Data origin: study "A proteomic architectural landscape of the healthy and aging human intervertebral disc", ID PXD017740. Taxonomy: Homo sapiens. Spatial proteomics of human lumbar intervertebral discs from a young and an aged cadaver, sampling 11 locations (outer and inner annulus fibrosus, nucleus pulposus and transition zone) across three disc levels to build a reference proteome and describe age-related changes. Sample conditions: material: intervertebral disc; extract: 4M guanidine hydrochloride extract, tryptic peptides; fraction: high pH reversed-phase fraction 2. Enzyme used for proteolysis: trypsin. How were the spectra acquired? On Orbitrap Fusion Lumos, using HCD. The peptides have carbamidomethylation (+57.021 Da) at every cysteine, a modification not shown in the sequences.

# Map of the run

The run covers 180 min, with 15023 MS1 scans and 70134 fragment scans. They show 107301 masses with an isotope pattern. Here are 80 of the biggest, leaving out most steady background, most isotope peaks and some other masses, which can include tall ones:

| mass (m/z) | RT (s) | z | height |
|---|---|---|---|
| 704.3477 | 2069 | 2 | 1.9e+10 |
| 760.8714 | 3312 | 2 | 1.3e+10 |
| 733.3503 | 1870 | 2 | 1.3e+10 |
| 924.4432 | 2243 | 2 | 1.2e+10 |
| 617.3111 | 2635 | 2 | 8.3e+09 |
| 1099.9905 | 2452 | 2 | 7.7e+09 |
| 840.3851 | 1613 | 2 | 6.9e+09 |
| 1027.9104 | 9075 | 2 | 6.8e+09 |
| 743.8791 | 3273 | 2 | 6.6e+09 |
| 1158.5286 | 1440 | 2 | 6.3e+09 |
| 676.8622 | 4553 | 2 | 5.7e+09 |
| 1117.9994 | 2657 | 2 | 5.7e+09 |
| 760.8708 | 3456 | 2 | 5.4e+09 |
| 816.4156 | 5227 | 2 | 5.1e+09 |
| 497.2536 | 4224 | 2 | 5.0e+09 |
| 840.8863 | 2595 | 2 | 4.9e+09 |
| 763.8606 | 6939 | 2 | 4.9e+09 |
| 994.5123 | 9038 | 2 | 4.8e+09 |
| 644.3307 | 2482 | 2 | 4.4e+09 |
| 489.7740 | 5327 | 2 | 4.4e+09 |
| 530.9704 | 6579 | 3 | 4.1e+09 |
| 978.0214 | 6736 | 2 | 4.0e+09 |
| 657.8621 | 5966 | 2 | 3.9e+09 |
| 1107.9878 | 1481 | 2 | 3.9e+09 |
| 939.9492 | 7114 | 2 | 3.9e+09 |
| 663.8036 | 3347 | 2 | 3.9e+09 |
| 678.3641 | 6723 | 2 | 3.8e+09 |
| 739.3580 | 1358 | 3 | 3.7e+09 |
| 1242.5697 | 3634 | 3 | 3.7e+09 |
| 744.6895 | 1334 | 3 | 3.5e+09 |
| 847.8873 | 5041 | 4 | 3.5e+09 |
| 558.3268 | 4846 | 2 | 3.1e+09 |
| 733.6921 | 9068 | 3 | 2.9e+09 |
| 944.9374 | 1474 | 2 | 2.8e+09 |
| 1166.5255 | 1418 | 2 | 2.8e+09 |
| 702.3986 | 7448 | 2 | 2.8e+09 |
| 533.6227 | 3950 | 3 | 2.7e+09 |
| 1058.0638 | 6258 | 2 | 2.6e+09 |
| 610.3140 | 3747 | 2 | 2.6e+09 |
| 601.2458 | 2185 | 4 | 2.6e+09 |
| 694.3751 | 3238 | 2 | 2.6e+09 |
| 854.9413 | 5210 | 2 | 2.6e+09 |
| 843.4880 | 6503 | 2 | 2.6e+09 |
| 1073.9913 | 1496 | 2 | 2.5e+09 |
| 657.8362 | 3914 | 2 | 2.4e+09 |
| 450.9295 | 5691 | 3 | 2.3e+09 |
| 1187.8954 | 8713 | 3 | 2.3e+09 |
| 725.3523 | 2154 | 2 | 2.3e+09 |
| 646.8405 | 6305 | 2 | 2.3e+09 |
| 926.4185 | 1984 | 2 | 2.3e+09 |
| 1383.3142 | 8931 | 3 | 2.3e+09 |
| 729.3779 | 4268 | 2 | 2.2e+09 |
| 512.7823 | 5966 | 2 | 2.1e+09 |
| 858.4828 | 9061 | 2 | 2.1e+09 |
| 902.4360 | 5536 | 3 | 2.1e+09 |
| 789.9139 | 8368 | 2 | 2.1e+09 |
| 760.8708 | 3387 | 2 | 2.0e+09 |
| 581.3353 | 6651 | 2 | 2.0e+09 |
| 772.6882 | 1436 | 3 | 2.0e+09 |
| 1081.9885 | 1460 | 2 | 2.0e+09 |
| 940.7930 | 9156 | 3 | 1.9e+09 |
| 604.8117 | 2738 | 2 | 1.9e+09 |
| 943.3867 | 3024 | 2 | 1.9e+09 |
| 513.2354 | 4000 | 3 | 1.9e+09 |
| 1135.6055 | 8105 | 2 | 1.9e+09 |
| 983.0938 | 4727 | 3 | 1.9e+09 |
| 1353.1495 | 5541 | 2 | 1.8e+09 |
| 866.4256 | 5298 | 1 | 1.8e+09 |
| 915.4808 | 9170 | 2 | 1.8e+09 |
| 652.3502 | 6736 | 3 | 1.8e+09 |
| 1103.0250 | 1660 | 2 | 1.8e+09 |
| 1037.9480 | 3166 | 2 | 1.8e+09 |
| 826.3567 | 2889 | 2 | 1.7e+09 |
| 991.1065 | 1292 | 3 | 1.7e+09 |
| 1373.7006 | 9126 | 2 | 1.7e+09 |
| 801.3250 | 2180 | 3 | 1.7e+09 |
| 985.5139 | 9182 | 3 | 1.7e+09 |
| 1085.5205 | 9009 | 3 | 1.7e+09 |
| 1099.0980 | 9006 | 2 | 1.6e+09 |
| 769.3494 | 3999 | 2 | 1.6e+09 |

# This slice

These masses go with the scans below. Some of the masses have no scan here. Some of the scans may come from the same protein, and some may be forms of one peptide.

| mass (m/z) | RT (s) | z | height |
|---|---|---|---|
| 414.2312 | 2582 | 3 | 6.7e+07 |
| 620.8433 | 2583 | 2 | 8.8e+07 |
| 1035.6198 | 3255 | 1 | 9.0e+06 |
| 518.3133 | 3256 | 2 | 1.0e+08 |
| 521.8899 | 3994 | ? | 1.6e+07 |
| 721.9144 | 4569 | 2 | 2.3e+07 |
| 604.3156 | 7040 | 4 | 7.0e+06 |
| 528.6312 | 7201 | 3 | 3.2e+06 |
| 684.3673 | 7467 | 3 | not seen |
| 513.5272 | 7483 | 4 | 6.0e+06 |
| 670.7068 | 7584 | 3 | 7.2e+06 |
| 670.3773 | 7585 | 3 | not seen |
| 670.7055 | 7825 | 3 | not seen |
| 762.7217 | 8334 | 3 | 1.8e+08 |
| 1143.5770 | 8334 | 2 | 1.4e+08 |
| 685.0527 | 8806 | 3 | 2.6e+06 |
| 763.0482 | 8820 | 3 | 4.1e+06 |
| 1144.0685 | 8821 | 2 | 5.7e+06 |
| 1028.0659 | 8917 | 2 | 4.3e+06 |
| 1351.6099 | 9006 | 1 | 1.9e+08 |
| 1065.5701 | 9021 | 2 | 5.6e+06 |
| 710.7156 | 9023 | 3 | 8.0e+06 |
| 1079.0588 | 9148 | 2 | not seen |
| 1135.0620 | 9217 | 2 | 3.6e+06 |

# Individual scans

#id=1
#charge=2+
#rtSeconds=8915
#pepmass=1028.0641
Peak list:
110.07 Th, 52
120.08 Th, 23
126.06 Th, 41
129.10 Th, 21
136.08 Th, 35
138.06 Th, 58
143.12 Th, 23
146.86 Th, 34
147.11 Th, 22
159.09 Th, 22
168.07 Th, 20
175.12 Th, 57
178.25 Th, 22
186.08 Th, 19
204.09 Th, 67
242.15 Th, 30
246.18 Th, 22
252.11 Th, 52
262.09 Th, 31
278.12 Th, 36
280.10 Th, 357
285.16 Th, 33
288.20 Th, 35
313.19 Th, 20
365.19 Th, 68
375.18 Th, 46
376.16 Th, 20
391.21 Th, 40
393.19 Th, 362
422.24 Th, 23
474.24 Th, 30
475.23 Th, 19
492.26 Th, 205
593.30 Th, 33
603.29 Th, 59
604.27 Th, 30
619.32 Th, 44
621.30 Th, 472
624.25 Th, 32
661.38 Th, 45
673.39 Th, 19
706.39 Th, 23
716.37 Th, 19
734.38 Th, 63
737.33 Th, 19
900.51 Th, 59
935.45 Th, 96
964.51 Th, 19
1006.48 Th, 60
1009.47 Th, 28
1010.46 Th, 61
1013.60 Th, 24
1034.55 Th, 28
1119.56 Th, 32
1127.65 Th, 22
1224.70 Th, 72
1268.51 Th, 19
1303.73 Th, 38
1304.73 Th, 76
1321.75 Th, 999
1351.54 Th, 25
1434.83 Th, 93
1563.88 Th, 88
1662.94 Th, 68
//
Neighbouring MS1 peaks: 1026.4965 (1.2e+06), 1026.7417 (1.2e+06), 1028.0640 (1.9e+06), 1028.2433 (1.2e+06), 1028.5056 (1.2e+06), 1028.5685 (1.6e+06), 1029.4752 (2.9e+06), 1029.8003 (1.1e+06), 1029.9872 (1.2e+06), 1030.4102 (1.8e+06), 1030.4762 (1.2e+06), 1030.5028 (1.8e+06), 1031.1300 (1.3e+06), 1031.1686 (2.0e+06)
Peak labels: 175.12 y1 +R; 288.20 y2 +L; 900.51 y8; 1013.60 y9 +L; 1127.65 y10 +N; 1224.70 y11 +P; 1321.75 y12 +P; 661.38 y12(2+); 1434.83 y13 +I; 1563.88 y14 +E; 1662.94 y15 +V; 280.10 b2 +[+27.9949]-NH; 393.19 b3 +L; 492.26 b4 +V; 621.30 b5 +E; 734.38 b6 +I; 1303.73 y12-H2O; 1304.73 y12-NH3; 262.09 b2-H2O; 375.18 b3-H2O; 376.16 b3-NH3; 474.24 b4-H2O; 475.23 b4-NH3; 603.29 b5-H2O; 604.27 b5-NH3; 716.37 b6-H2O; 252.11 a2; 365.19 a3; 593.30 a5; 706.39 a6; 422.24 int IPPN; 110.07 immonium H
Match: [+27.9949]-NHLVEIPPNLPSSLVELR
Reliability: 0.90

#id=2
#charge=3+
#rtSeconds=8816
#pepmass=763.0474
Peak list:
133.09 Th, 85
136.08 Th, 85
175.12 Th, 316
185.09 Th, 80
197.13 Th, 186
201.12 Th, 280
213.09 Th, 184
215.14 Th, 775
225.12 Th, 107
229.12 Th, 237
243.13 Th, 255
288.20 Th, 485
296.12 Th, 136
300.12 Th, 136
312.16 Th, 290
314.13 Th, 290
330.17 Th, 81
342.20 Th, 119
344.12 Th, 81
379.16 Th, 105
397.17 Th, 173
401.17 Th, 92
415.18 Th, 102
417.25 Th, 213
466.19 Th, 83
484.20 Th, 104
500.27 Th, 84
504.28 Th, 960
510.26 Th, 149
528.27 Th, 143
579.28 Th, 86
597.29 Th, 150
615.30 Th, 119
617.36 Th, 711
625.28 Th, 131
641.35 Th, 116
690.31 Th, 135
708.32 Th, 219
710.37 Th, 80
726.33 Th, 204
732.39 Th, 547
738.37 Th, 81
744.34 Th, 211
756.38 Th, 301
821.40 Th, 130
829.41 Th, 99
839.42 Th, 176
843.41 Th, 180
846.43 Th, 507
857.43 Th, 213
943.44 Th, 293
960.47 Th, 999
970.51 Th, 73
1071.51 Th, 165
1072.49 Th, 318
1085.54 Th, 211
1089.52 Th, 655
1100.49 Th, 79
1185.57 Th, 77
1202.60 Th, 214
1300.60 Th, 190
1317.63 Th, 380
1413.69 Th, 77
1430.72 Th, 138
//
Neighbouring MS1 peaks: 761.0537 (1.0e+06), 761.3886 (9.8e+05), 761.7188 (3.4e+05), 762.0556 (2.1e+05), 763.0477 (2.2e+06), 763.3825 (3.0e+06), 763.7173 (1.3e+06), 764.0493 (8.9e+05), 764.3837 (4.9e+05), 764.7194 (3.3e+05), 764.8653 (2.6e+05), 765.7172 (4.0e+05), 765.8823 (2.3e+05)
Peak labels: 175.12 y1 +R; 288.20 y2 +L; 417.25 y3 +E; 504.28 y4 +S; 617.36 y5 +I; 732.39 y6 +D; 846.43 y7 +N; 960.47 y8 +N; 1089.52 y9 +Q[+0.9840]; 1202.60 y10 +L; 1317.63 y11 +D; 1430.72 y12 +L; 243.13 b2 +EI; 330.17 b3 +S; 744.34 b7; 857.43 b8 +L; 970.51 b9 +L; 1085.54 b10 +D; 829.41 y7-NH3; 943.44 y8-NH3; 1071.51 y9-H2O; 1072.49 y9-NH3; 1185.57 y10-NH3; 1300.60 y11-NH3; 1413.69 y12-NH3; 225.12 b2-H2O; 312.16 b3-H2O; 625.28 b6-H2O; 726.33 b7-H2O; 839.42 b8-H2O; 215.14 a2; 185.09 int SP; 201.12 int IS; 213.09 int PD; 229.12 int LD; 296.12 int PDT-H2O; 300.12 int SPD; 314.13 int PDT; 342.20 int LLD; 344.12 int NND; 401.17 int SPDT; 415.18 int PDTT; 528.27 int PDTTL; 641.35 int PDTTLL
Match: EISPDTTLLDLQ[+0.9840]NNDISELR
Reliability: 0.98

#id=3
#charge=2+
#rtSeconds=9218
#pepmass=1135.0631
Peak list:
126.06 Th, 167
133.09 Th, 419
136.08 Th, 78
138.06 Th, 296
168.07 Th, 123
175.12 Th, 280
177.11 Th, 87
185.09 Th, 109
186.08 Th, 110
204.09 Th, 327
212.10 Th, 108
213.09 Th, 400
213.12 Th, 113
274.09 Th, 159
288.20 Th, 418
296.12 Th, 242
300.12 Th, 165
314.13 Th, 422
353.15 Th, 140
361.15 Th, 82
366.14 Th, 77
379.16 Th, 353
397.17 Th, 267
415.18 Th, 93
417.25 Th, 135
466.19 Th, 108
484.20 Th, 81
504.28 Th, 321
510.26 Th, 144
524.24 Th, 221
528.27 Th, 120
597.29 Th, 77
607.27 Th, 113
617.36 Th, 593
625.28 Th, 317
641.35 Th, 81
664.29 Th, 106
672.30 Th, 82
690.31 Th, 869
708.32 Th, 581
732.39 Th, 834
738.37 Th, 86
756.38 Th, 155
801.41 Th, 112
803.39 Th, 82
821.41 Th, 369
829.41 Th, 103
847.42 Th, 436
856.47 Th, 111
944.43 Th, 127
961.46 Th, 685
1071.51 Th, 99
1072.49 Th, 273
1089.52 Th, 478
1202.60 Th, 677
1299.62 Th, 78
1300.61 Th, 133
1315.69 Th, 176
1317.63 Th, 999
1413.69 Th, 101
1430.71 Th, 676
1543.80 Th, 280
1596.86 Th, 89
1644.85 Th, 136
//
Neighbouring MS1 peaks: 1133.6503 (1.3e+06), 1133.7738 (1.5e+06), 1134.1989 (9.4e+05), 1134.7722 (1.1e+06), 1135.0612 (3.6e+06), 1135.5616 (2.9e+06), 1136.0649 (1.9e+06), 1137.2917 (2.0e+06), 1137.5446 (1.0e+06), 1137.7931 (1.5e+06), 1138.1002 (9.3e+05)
Peak labels: 175.12 y1 +R; 288.20 y2 +L; 417.25 y3 +E; 504.28 y4 +S; 617.36 y5 +I; 732.39 y6 +D; 829.41 y7 +N[-17.0265]; 1071.51 y9 +QN; 1299.62 y11 +DL; 524.24 b5-H2O; 625.28 b6-H2O; 296.12 int PDT-H2O; 300.12 int SPD; 314.13 int PDT; 415.18 int PDTT; 528.27 int PDTTL; 641.35 int PDTTLL
Match: EISPDTTLLDLQNN[-17.0265]DISELR
Reliability: 0.25
Other candidates: EISPDTTLLDLQN[-17.0265]NDISELR - 0.10; something unlisted - 0.65
The doubt is over which residue is modified.

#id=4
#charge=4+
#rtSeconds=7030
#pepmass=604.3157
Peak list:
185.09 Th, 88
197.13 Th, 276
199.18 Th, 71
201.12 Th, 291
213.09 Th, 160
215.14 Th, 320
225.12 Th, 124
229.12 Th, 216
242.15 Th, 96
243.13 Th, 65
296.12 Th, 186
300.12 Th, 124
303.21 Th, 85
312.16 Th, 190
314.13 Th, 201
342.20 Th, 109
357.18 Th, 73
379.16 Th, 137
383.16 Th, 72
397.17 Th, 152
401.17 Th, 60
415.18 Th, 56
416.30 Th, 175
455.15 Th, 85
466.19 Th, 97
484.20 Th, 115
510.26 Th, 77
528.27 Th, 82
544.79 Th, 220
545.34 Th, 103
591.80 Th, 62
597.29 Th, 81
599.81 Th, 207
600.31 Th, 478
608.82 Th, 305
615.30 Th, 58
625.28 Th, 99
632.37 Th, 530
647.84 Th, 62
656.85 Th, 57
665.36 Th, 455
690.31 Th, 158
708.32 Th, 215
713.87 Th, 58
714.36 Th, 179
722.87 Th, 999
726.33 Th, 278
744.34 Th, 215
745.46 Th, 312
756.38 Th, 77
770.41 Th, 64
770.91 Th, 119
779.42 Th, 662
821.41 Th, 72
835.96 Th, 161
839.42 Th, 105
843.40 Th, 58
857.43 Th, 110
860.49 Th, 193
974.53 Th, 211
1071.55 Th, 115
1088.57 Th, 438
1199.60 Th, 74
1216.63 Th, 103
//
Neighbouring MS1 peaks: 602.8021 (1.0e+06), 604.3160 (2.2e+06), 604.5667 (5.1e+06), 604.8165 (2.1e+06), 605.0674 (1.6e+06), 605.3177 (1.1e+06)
Compared with scan 2, the neutral mass is about 127.11 Da heavier. Shared peaks include scan 2's b2, b7 and b8. Moved by the same mass: scan 2's y9 to 1216.63 (y10 here).
Peak labels: 303.21 y2 +RK; 416.30 y3 +L; 545.34 y4 +E; 632.37 y5 +S; 745.46 y6 +I; 860.49 y7 +D; 974.53 y8 +N; 1088.57 y9 +N; 544.79 y9(2+); 1216.63 y10 +Q; 608.82 y10(2+); 665.36 y11(2+) +L; 722.87 y12(2+) +D; 779.42 y13(2+) +L; 835.96 y14(2+) +L; 243.13 b2 +EI; 744.34 b7; 857.43 b8 +L; 1071.55 y9-NH3; 1199.60 y10-NH3; 600.31 y10-NH3(2+); 656.85 y11-NH3(2+); 713.87 y12-H2O(2+); 714.36 y12-NH3(2+); 770.41 y13-H2O(2+); 770.91 y13-NH3(2+); 225.12 b2-H2O; 312.16 b3-H2O; 625.28 b6-H2O; 726.33 b7-H2O; 839.42 b8-H2O; 215.14 a2; 599.81 parent-H2O(4+); 185.09 int SP; 201.12 int IS; 213.09 int PD; 229.12 int LD; 242.15 int LQ; 296.12 int PDT-H2O; 300.12 int SPD; 314.13 int PDT; 342.20 int LLD; 357.18 int DLQ; 401.17 int SPDT; 415.18 int PDTT; 528.27 int PDTTL
Match: EISPDTTLLDLQNNDISELRK
Reliability: 0.99

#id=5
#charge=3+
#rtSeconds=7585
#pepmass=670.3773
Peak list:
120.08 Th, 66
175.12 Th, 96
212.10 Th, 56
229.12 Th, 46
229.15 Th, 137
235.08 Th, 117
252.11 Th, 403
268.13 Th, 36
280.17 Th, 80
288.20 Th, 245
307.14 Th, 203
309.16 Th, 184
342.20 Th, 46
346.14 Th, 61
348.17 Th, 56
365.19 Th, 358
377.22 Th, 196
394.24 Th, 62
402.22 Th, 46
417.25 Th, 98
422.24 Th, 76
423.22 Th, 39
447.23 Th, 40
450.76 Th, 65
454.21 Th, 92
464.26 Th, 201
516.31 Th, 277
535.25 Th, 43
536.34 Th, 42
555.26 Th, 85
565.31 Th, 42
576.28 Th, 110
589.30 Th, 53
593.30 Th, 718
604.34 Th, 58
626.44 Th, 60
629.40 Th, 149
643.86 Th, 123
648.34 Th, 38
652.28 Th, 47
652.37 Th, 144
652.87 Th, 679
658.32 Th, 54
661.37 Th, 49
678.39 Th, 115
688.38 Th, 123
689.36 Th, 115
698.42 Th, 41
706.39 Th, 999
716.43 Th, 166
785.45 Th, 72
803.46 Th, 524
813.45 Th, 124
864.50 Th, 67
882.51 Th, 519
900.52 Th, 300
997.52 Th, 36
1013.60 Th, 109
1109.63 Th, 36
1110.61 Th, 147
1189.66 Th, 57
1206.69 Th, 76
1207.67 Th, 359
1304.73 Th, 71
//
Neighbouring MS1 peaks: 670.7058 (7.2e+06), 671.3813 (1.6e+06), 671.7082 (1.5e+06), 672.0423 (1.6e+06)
Peak labels: no ion series assigned
Match: not identified

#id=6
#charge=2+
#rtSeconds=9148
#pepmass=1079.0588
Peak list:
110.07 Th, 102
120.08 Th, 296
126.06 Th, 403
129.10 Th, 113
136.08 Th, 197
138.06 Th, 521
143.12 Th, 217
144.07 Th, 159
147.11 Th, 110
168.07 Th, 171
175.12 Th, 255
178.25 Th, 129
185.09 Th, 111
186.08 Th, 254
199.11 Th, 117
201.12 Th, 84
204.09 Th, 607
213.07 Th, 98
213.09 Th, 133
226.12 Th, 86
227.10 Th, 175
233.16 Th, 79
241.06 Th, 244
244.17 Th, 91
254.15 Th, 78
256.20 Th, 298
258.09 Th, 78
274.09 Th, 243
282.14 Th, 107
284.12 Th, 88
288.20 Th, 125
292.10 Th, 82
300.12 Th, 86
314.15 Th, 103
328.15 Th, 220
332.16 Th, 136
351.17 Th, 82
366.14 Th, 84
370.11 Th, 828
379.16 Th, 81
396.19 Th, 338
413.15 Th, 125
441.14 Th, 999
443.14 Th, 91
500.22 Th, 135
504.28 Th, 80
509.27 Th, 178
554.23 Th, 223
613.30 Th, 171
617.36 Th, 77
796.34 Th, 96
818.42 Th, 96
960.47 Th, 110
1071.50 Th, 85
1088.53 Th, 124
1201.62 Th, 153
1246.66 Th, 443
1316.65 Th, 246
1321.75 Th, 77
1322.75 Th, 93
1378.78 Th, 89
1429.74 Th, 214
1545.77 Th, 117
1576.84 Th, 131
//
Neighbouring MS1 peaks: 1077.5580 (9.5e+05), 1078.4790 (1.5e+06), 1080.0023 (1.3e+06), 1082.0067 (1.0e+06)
Against scan 2, the neutral mass is about 130.02 Da lighter. Recurring here: scan 2's y1, y2, y4, y5 and y8.
Peak labels: 175.12 y1 +R; 288.20 y2 +L; 504.28 y4 +SE; 617.36 y5 +I; 960.47 y8 +NND; 1088.53 y9 +Q; 1201.62 y10 +L; 1316.65 y11 +D; 1429.74 y12 +L; 201.12 b2 +IS
Match: ISPDTTLLDLQNNDISELR
Reliability: 0.90

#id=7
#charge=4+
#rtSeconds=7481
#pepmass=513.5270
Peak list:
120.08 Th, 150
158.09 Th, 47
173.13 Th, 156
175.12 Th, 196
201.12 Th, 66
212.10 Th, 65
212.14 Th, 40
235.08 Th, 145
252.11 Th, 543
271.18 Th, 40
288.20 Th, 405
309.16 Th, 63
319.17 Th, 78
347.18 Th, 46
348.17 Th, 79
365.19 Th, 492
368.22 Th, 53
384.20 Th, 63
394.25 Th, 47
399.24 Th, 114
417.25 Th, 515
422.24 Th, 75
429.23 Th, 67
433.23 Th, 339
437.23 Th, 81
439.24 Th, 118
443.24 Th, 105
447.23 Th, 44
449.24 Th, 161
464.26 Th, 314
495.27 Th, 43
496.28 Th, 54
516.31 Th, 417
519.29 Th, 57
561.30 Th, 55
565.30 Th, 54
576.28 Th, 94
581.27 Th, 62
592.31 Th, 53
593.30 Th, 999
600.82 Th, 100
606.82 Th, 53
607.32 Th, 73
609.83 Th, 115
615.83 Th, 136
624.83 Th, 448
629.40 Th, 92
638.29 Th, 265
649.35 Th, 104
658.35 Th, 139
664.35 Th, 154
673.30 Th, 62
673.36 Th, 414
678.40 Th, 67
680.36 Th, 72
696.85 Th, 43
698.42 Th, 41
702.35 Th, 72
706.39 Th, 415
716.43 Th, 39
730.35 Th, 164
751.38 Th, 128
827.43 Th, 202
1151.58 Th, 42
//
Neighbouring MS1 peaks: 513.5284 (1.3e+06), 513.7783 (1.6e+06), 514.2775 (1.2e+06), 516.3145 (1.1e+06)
Peak labels: no ion series assigned
Match: none found

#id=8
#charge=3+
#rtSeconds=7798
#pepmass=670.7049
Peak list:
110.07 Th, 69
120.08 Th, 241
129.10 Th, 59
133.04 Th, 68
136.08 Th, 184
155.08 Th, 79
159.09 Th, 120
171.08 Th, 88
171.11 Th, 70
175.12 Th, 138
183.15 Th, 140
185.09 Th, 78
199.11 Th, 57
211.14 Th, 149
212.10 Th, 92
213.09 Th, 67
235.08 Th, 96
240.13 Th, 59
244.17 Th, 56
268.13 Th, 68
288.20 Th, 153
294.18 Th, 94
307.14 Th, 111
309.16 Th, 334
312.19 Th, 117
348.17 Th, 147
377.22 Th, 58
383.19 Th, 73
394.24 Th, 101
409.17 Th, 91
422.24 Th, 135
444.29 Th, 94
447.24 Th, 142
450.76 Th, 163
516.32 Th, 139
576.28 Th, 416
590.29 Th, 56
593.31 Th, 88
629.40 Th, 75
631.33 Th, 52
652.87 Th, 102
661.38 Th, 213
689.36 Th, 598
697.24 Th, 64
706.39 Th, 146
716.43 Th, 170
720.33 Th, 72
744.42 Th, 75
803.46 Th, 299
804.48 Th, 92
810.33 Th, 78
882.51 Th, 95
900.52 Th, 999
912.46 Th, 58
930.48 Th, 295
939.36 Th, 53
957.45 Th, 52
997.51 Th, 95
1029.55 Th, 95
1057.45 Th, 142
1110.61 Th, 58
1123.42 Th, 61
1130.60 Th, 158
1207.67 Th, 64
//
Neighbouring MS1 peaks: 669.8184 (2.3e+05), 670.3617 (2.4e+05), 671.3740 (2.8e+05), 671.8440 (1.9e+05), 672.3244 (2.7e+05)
Compared with scan 1, this peptide measures about 45.02 Da lighter. The peaks in common include scan 1's y1, y2, y8 and y12(2+). Shifted by that mass: that scan's b2 to 235.08, b3 to 348.17, b4 to 447.24, b5 to 576.28, b6 to 689.36.
Peak labels: 175.12 y1 +R; 288.20 y2 +L; 516.32 y4 +VE; 629.40 y5 +L; 716.43 y6 +S; 803.46 y7 +S; 900.52 y8 +P; 450.76 y8(2+); 661.38 y12(2+); 235.08 b2 +N[-17.0265]H; 348.17 b3 +L; 447.24 b4 +V; 576.28 b5 +E; 689.36 b6 +I; 997.51 b9 +PPN; 882.51 y8-H2O; 652.87 y12-NH3(2+); 183.15 int IP-CO; 185.09 int PS; 211.14 int IP; 212.10 int PN; 309.16 int PPN; 422.24 int IPPN; 110.07 immonium H
Match: N[-17.0265]HLVEIPPNLPSSLVELR
Reliability: 0.60
Other candidates: NHLVEIPPN[-17.0265]LPSSLVELR - 0.15; something unlisted - 0.25
The doubt is over which residue is modified.

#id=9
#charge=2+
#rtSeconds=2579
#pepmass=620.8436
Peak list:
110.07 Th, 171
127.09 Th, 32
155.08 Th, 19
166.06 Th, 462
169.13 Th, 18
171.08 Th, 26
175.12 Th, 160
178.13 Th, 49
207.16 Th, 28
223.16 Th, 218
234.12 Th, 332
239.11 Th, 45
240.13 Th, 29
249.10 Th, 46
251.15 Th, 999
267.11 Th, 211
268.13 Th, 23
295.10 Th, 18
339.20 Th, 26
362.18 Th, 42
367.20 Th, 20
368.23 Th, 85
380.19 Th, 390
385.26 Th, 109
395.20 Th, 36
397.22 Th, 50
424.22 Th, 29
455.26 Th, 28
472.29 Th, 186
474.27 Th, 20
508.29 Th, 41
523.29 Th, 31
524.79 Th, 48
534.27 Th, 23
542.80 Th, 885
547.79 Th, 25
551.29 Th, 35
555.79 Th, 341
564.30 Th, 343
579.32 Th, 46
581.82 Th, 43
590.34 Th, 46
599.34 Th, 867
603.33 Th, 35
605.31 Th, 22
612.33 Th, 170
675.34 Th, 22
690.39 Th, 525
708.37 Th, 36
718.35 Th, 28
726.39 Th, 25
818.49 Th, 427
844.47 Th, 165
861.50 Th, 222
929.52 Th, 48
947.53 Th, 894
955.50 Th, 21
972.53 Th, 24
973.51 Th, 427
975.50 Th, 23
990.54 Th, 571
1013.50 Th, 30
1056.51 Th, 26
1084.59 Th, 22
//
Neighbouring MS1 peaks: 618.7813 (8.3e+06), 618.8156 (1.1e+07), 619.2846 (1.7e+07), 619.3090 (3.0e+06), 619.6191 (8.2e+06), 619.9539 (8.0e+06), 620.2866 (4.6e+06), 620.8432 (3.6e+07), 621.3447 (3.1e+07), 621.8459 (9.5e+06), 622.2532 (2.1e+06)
Peak labels: 175.12 y1 +R; 385.26 y3 +PL; 472.29 y4 +S; 690.39 y6 +AF; 861.50 y7 +K[+43.0058]; 990.54 y8 +E; 564.30 y9(2+) +H; 251.15 b2 +IH; 380.19 b3 +E; 551.29 b4 +K[+43.0058]; 368.23 y3-NH3; 455.26 y4-NH3; 844.47 y7-NH3; 972.53 y8-H2O; 973.51 y8-NH3; 555.79 y9-NH3(2+); 362.18 b3-H2O; 534.27 b4-NH3; 605.31 b5-NH3; 223.16 a2; 612.33 parent-NH3(2+); 239.11 int HE-CO; 249.10 int HE-H2O; 267.11 int HE; 110.07 immonium H
Match: IHEK[+43.0058]AFSPLR
Reliability: 0.90

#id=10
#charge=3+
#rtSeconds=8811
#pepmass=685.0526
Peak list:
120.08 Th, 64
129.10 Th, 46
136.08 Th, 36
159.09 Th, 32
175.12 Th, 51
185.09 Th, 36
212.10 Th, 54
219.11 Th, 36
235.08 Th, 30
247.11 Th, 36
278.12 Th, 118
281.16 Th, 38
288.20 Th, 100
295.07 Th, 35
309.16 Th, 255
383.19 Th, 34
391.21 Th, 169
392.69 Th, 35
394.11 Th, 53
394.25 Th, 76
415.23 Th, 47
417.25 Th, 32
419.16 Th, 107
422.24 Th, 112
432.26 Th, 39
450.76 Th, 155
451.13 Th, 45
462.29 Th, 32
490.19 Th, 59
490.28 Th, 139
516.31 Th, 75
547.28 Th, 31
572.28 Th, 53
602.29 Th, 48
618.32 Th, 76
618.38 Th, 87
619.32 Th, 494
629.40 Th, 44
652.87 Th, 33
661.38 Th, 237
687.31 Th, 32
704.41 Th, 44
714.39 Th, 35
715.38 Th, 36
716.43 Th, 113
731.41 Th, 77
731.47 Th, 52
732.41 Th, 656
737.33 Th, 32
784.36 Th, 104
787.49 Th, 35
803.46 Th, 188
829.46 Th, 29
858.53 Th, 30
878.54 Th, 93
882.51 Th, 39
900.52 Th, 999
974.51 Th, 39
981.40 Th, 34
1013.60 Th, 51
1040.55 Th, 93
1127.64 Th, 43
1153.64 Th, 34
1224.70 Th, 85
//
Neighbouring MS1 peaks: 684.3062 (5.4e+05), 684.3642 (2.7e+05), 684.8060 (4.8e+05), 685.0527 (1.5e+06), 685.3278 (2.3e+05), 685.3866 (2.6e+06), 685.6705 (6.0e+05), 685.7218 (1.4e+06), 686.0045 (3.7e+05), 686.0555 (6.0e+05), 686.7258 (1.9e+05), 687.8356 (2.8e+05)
Relative to scan 1, the neutral mass is about 1.98 Da lighter. Shared peaks include that scan's y1, y2, y8, y9, y10, y11 and y12(2+). Shifted by that mass: scan 1's b2 to 278.12, b3 to 391.21, b4 to 490.28, b5 to 619.32, b6 to 732.41.
Peak labels: 175.12 y1 +R; 288.20 y2 +L; 417.25 y3 +E; 516.31 y4 +V; 629.40 y5 +L; 716.43 y6 +S; 803.46 y7 +S; 900.52 y8 +P; 450.76 y8(2+); 1013.60 y9 +L; 1127.64 y10 +N; 1224.70 y11 +P; 661.38 y12(2+) +P; 278.12 b2 +[+26.0157]-NH; 391.21 b3 +L; 490.28 b4 +V; 619.32 b5 +E; 732.41 b6 +I; 829.46 b7 +P; 415.23 b7(2+); 1040.55 b9 +PN; 1153.64 b10 +L; 882.51 y8-H2O; 652.87 y12-NH3(2+); 602.29 b5-NH3; 714.39 b6-H2O; 715.38 b6-NH3; 704.41 a6; 185.09 int PS; 212.10 int PN; 309.16 int PPN; 422.24 int IPPN
Match: [+26.0157]-NHLVEIPPNLPSSLVELR
Reliability: 0.90

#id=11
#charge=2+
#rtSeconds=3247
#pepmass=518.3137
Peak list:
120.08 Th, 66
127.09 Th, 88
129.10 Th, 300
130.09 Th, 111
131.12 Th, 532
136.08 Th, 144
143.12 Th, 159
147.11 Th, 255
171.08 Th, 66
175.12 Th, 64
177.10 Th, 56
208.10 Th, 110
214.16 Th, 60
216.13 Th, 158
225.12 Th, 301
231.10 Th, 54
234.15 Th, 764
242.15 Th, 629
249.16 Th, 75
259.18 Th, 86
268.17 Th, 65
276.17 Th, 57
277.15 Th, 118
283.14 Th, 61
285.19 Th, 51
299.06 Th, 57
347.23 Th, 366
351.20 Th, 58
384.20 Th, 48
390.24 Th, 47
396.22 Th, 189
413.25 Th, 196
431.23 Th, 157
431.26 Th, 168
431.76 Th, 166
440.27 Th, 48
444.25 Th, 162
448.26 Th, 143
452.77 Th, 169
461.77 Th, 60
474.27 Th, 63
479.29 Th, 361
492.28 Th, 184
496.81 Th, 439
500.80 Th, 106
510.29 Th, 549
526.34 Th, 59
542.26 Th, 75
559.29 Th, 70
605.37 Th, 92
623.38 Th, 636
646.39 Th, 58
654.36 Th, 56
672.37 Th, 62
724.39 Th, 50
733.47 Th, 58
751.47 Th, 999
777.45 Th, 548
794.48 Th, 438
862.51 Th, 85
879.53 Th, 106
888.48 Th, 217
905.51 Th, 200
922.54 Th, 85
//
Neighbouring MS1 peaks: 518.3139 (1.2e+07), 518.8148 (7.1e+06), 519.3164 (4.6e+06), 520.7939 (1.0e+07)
Peak labels: 147.11 y1 +K; 234.15 y2 +S; 347.23 y3 +I; 510.29 y4 +Y; 623.38 y5 +L; 794.48 y6 +K[+43.0058]; 922.54 y7 +Q; 461.77 y7(2+); 242.15 b2 +LQ; 413.25 b3 +K[+43.0058]; 526.34 b4 +L; 129.10 y1-H2O; 130.09 y1-NH3; 216.13 y2-H2O; 492.28 y4-H2O; 605.37 y5-H2O; 777.45 y6-NH3; 905.51 y7-NH3; 452.77 y7-H2O(2+); 225.12 b2-NH3; 396.22 b3-NH3; 672.37 b5-NH3; 214.16 a2; 249.16 int LY-CO; 277.15 int LY; 285.19 int K[+43.0058]L; 390.24 int LYI; 448.26 int K[+43.0058]LY; 136.08 immonium Y
Match: LQK[+43.0058]LYISK
Reliability: 0.90

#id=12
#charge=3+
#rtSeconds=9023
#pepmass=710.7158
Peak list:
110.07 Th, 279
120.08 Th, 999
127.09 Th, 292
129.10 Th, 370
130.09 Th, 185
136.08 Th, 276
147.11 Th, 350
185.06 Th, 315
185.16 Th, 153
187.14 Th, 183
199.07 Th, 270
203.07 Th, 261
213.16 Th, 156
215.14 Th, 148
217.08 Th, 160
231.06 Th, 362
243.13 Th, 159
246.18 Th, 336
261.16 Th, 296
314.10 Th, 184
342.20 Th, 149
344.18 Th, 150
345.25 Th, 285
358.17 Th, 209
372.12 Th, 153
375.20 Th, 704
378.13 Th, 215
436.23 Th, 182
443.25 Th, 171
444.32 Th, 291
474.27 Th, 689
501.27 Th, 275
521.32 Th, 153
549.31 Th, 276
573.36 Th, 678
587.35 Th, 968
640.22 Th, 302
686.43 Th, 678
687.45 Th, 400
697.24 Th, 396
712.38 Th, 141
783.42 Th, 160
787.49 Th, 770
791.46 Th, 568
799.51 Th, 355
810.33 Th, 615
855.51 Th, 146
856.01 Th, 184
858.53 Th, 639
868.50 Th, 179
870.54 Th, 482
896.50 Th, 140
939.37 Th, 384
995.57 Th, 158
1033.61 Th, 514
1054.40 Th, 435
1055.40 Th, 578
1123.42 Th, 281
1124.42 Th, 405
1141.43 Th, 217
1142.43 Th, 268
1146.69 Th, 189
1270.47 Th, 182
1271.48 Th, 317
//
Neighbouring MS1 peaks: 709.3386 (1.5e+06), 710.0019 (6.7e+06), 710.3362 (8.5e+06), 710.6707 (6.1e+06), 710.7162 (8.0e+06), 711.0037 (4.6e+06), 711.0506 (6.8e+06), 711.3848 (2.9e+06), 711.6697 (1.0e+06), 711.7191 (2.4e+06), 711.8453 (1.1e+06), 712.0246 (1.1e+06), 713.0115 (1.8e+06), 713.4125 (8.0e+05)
Peak labels: 147.11 y1 +K; 261.16 y2 +N; 375.20 y3 +N; 474.27 y4 +V; 587.35 y5 +L; 799.51 y7 +LV; 870.54 y8 +A; 1033.61 y9 +Y; 1146.69 y10 +L; 791.46 y14(2+); 231.06 b2 +DD; 378.13 b3 +F; 129.10 y1-H2O; 130.09 y1-NH3; 358.17 y3-NH3; 868.50 y15-NH3(2+); 203.07 a2; 436.23 int GLQH; 110.07 immonium H; 120.08 immonium F; 136.08 immonium Y
Match: DDFK[+43.0058]GLQHLYALVLVNNK
Reliability: 0.90

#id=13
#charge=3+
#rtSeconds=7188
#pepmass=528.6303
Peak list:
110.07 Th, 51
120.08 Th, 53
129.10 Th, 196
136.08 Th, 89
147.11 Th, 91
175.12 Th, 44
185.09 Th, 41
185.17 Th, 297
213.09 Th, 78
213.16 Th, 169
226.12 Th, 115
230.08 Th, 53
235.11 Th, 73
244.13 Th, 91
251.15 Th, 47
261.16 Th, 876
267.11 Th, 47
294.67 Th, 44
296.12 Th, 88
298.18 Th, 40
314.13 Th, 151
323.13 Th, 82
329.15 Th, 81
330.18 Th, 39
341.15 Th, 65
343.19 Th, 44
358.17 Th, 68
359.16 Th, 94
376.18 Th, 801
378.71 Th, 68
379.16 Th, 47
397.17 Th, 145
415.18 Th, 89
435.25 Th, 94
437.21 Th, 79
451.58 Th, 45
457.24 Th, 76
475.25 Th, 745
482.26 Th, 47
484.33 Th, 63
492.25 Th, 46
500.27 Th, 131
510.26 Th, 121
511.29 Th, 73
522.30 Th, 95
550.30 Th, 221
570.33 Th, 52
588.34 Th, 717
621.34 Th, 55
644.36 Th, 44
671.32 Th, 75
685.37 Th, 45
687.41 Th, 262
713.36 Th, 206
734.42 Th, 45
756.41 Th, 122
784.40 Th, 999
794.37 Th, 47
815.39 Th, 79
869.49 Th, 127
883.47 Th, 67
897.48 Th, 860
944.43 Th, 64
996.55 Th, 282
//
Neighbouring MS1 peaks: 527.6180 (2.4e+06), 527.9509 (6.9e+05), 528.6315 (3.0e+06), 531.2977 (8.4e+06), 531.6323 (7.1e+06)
Peak labels: 147.11 y1 +K; 261.16 y2 +N; 376.18 y3 +N[+0.9840]; 475.25 y4 +V; 588.34 y5 +L; 294.67 y5(2+); 687.41 y6 +V; 437.21 b4; 550.30 b5 +L; 713.36 b6 +Y; 784.40 b7 +A; 897.48 b8 +L; 996.55 b9 +V; 129.10 y1-H2O; 244.13 y2-NH3; 358.17 y3-H2O; 359.16 y3-NH3; 457.24 y4-H2O; 522.30 a5; 685.37 a6; 756.41 a7; 869.49 a8; 185.17 int LV-CO; 213.16 int LV; 230.08 int N[+0.9840]N; 235.11 int YA; 251.15 int HL; 267.11 int Q[+0.9840]H; 329.15 int VN[+0.9840]N; 110.07 immonium H; 136.08 immonium Y
Match: GLQ[+0.9840]HLYALVLVN[+0.9840]NK
Reliability: 0.90

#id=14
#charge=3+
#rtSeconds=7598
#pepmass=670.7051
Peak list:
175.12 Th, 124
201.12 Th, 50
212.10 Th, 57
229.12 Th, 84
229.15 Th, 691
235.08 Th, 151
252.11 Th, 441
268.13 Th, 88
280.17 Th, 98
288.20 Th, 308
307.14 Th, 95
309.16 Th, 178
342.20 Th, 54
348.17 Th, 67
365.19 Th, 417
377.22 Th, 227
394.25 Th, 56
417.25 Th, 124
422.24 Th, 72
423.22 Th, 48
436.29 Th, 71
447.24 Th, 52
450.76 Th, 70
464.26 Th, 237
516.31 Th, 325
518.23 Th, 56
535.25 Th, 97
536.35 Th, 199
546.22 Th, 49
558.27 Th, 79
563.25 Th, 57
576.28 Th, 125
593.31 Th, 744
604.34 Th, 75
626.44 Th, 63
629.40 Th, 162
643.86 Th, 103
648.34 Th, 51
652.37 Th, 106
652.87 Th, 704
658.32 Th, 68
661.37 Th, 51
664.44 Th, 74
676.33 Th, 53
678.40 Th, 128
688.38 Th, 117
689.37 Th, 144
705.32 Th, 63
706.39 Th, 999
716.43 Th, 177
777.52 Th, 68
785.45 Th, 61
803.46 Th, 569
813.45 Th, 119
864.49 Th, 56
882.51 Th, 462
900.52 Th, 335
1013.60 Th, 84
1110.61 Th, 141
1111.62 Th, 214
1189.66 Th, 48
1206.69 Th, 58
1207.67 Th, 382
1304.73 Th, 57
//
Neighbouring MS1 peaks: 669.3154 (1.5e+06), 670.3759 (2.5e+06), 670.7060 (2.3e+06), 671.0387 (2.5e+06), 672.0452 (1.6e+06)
Against scan 10, this peptide measures about 43.04 Da lighter. The peaks in common include that scan's y3, y4, y5, y6, y7, y8, y8(2+) and y9.
Peak labels: 175.12 y1 +R; 288.20 y2 +L; 417.25 y3 +E; 516.31 y4 +V; 629.40 y5 +L; 716.43 y6 +S; 803.46 y7 +S; 900.52 y8 +P; 450.76 y8(2+); 1013.60 y9 +L; 1207.67 y11 +PN[-17.0265]; 604.34 y11(2+); 1304.73 y12 +P; 652.87 y12(2+); 252.11 b2 +NH; 365.19 b3 +L; 464.26 b4 +V; 593.31 b5 +E; 706.39 b6 +I; 785.45 y7-H2O; 882.51 y8-H2O; 1189.66 y11-H2O; 643.86 y12-H2O(2+); 235.08 b2-NH3; 348.17 b3-NH3; 447.24 b4-NH3; 576.28 b5-NH3; 688.38 b6-H2O; 689.37 b6-NH3; 678.40 a6; 201.12 int SL; 229.12 int VE; 342.20 int LVE
Match: NHLVEIPPN[-17.0265]LPSSLVELR
Reliability: 0.75
Other candidates: something unlisted - 0.25

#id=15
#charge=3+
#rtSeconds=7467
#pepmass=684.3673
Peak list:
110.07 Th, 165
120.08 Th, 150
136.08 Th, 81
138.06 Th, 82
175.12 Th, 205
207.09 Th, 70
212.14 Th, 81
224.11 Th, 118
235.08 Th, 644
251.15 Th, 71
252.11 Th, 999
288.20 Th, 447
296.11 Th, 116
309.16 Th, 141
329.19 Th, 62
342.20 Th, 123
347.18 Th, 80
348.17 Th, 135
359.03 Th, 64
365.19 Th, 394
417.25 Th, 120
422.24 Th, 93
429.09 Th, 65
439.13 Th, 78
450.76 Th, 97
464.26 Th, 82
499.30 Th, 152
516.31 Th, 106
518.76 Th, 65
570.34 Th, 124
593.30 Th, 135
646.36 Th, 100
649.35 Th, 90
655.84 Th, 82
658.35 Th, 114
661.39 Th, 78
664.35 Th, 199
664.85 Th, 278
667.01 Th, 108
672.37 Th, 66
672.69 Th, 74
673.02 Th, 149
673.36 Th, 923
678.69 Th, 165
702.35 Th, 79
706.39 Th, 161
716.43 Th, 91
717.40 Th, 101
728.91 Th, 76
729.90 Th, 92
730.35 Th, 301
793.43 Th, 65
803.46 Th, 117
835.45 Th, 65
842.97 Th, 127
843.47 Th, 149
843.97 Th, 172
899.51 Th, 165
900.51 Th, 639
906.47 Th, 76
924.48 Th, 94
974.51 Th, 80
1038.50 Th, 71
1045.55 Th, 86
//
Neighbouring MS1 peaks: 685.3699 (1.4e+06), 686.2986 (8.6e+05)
Peak labels: no ion series assigned
Match: none found

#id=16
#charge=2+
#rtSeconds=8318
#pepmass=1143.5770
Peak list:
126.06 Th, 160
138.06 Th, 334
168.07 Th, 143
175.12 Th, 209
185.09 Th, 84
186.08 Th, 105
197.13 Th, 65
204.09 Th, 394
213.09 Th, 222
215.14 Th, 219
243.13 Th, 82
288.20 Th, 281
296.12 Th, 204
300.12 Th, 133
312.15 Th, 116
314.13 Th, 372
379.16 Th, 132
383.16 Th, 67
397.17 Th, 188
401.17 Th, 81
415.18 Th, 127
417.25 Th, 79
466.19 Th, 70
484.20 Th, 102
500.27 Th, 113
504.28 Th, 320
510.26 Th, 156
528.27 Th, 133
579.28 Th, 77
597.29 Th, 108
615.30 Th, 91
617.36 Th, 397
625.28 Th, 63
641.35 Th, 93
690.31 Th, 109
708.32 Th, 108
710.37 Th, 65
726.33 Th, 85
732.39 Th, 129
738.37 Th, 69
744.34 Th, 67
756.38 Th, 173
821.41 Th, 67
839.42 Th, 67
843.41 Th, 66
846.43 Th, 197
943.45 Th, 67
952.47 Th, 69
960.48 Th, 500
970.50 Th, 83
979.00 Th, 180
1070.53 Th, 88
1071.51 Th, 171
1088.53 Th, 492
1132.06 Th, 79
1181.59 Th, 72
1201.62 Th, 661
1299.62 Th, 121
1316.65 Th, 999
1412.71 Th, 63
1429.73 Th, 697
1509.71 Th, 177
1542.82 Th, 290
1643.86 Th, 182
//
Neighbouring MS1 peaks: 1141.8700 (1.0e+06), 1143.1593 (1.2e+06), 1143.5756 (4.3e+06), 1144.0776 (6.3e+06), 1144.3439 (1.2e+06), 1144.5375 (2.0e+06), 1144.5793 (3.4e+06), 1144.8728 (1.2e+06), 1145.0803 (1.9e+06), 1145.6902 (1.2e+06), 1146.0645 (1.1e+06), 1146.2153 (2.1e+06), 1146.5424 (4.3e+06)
Compared with scan 2, the neutral mass is about 0.98 Da lighter. Recurring here: scan 2's y1, y2, y3, y4, y5, y6, y7 and y8. Moved by the same mass: that scan's y9 to 1088.53, y10 to 1201.62, y11 to 1316.65, y12 to 1429.73.
Peak labels: 175.12 y1 +R; 288.20 y2 +L; 417.25 y3 +E; 504.28 y4 +S; 617.36 y5 +I; 732.39 y6 +D; 846.43 y7 +N; 960.48 y8 +N; 1088.53 y9 +Q; 1201.62 y10 +L; 1316.65 y11 +D; 1429.73 y12 +L; 1542.82 y13 +L; 1643.86 y14 +T; 979.00 y17(2+) +PDT; 243.13 b2 +EI; 744.34 b7; 943.45 y8-NH3; 1070.53 y9-H2O; 1071.51 y9-NH3; 1299.62 y11-NH3; 1412.71 y12-NH3; 312.15 b3-H2O; 625.28 b6-H2O; 726.33 b7-H2O; 839.42 b8-H2O; 215.14 a2; 185.09 int SP; 213.09 int PD; 296.12 int PDT-H2O; 300.12 int SPD; 314.13 int PDT; 401.17 int SPDT; 415.18 int PDTT; 528.27 int PDTTL; 641.35 int PDTTLL
Match: EISPDTTLLDLQNNDISELR
Reliability: 0.98

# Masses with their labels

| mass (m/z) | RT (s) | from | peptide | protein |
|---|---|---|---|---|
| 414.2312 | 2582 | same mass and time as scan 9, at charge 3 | IHEK[+43.0058]AFSPLR | BGN |
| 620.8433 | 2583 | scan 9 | IHEK[+43.0058]AFSPLR | BGN |
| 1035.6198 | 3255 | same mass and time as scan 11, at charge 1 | LQK[+43.0058]LYISK | BGN |
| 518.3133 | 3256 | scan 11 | LQK[+43.0058]LYISK | BGN |
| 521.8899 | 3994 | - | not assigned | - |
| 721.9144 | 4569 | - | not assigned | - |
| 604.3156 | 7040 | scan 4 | EISPDTTLLDLQNNDISELRK | BGN |
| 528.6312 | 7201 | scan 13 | GLQ[+0.9840]HLYALVLVN[+0.9840]NK | BGN |
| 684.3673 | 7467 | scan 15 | not assigned | - |
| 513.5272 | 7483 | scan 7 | not assigned | - |
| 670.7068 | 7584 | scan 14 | NHLVEIPPN[-17.0265]LPSSLVELR (uncertain) | BGN, if the peptide is right |
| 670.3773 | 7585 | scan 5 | not assigned | - |
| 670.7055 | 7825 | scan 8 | N[-17.0265]HLVEIPPNLPSSLVELR (uncertain) | BGN, if the peptide is right |
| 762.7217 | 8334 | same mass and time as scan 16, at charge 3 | EISPDTTLLDLQNNDISELR | BGN |
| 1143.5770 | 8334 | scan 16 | EISPDTTLLDLQNNDISELR | BGN |
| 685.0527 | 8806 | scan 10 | [+26.0157]-NHLVEIPPNLPSSLVELR | BGN |
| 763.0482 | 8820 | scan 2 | EISPDTTLLDLQ[+0.9840]NNDISELR | BGN |
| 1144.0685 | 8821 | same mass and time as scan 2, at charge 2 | EISPDTTLLDLQ[+0.9840]NNDISELR | BGN |
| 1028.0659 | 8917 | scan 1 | [+27.9949]-NHLVEIPPNLPSSLVELR | BGN |
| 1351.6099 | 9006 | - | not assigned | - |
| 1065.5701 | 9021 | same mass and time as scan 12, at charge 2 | DDFK[+43.0058]GLQHLYALVLVNNK | BGN |
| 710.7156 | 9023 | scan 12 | DDFK[+43.0058]GLQHLYALVLVNNK | BGN |
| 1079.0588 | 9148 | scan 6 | ISPDTTLLDLQNNDISELR | BGN |
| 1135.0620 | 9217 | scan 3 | EISPDTTLLDLQNN[-17.0265]DISELR (only a guess) | BGN, if the peptide is right |

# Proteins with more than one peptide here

- Scans 1, 2, 4, 6, 9, 10, 11, 12, 13 and 16: 8 peptides of Biglycan (BGN, P21810). These scans cover residues 87-125, 129-138 and 140-165 of its 368 residues. Scans 3, 8 and 14 may belong here too.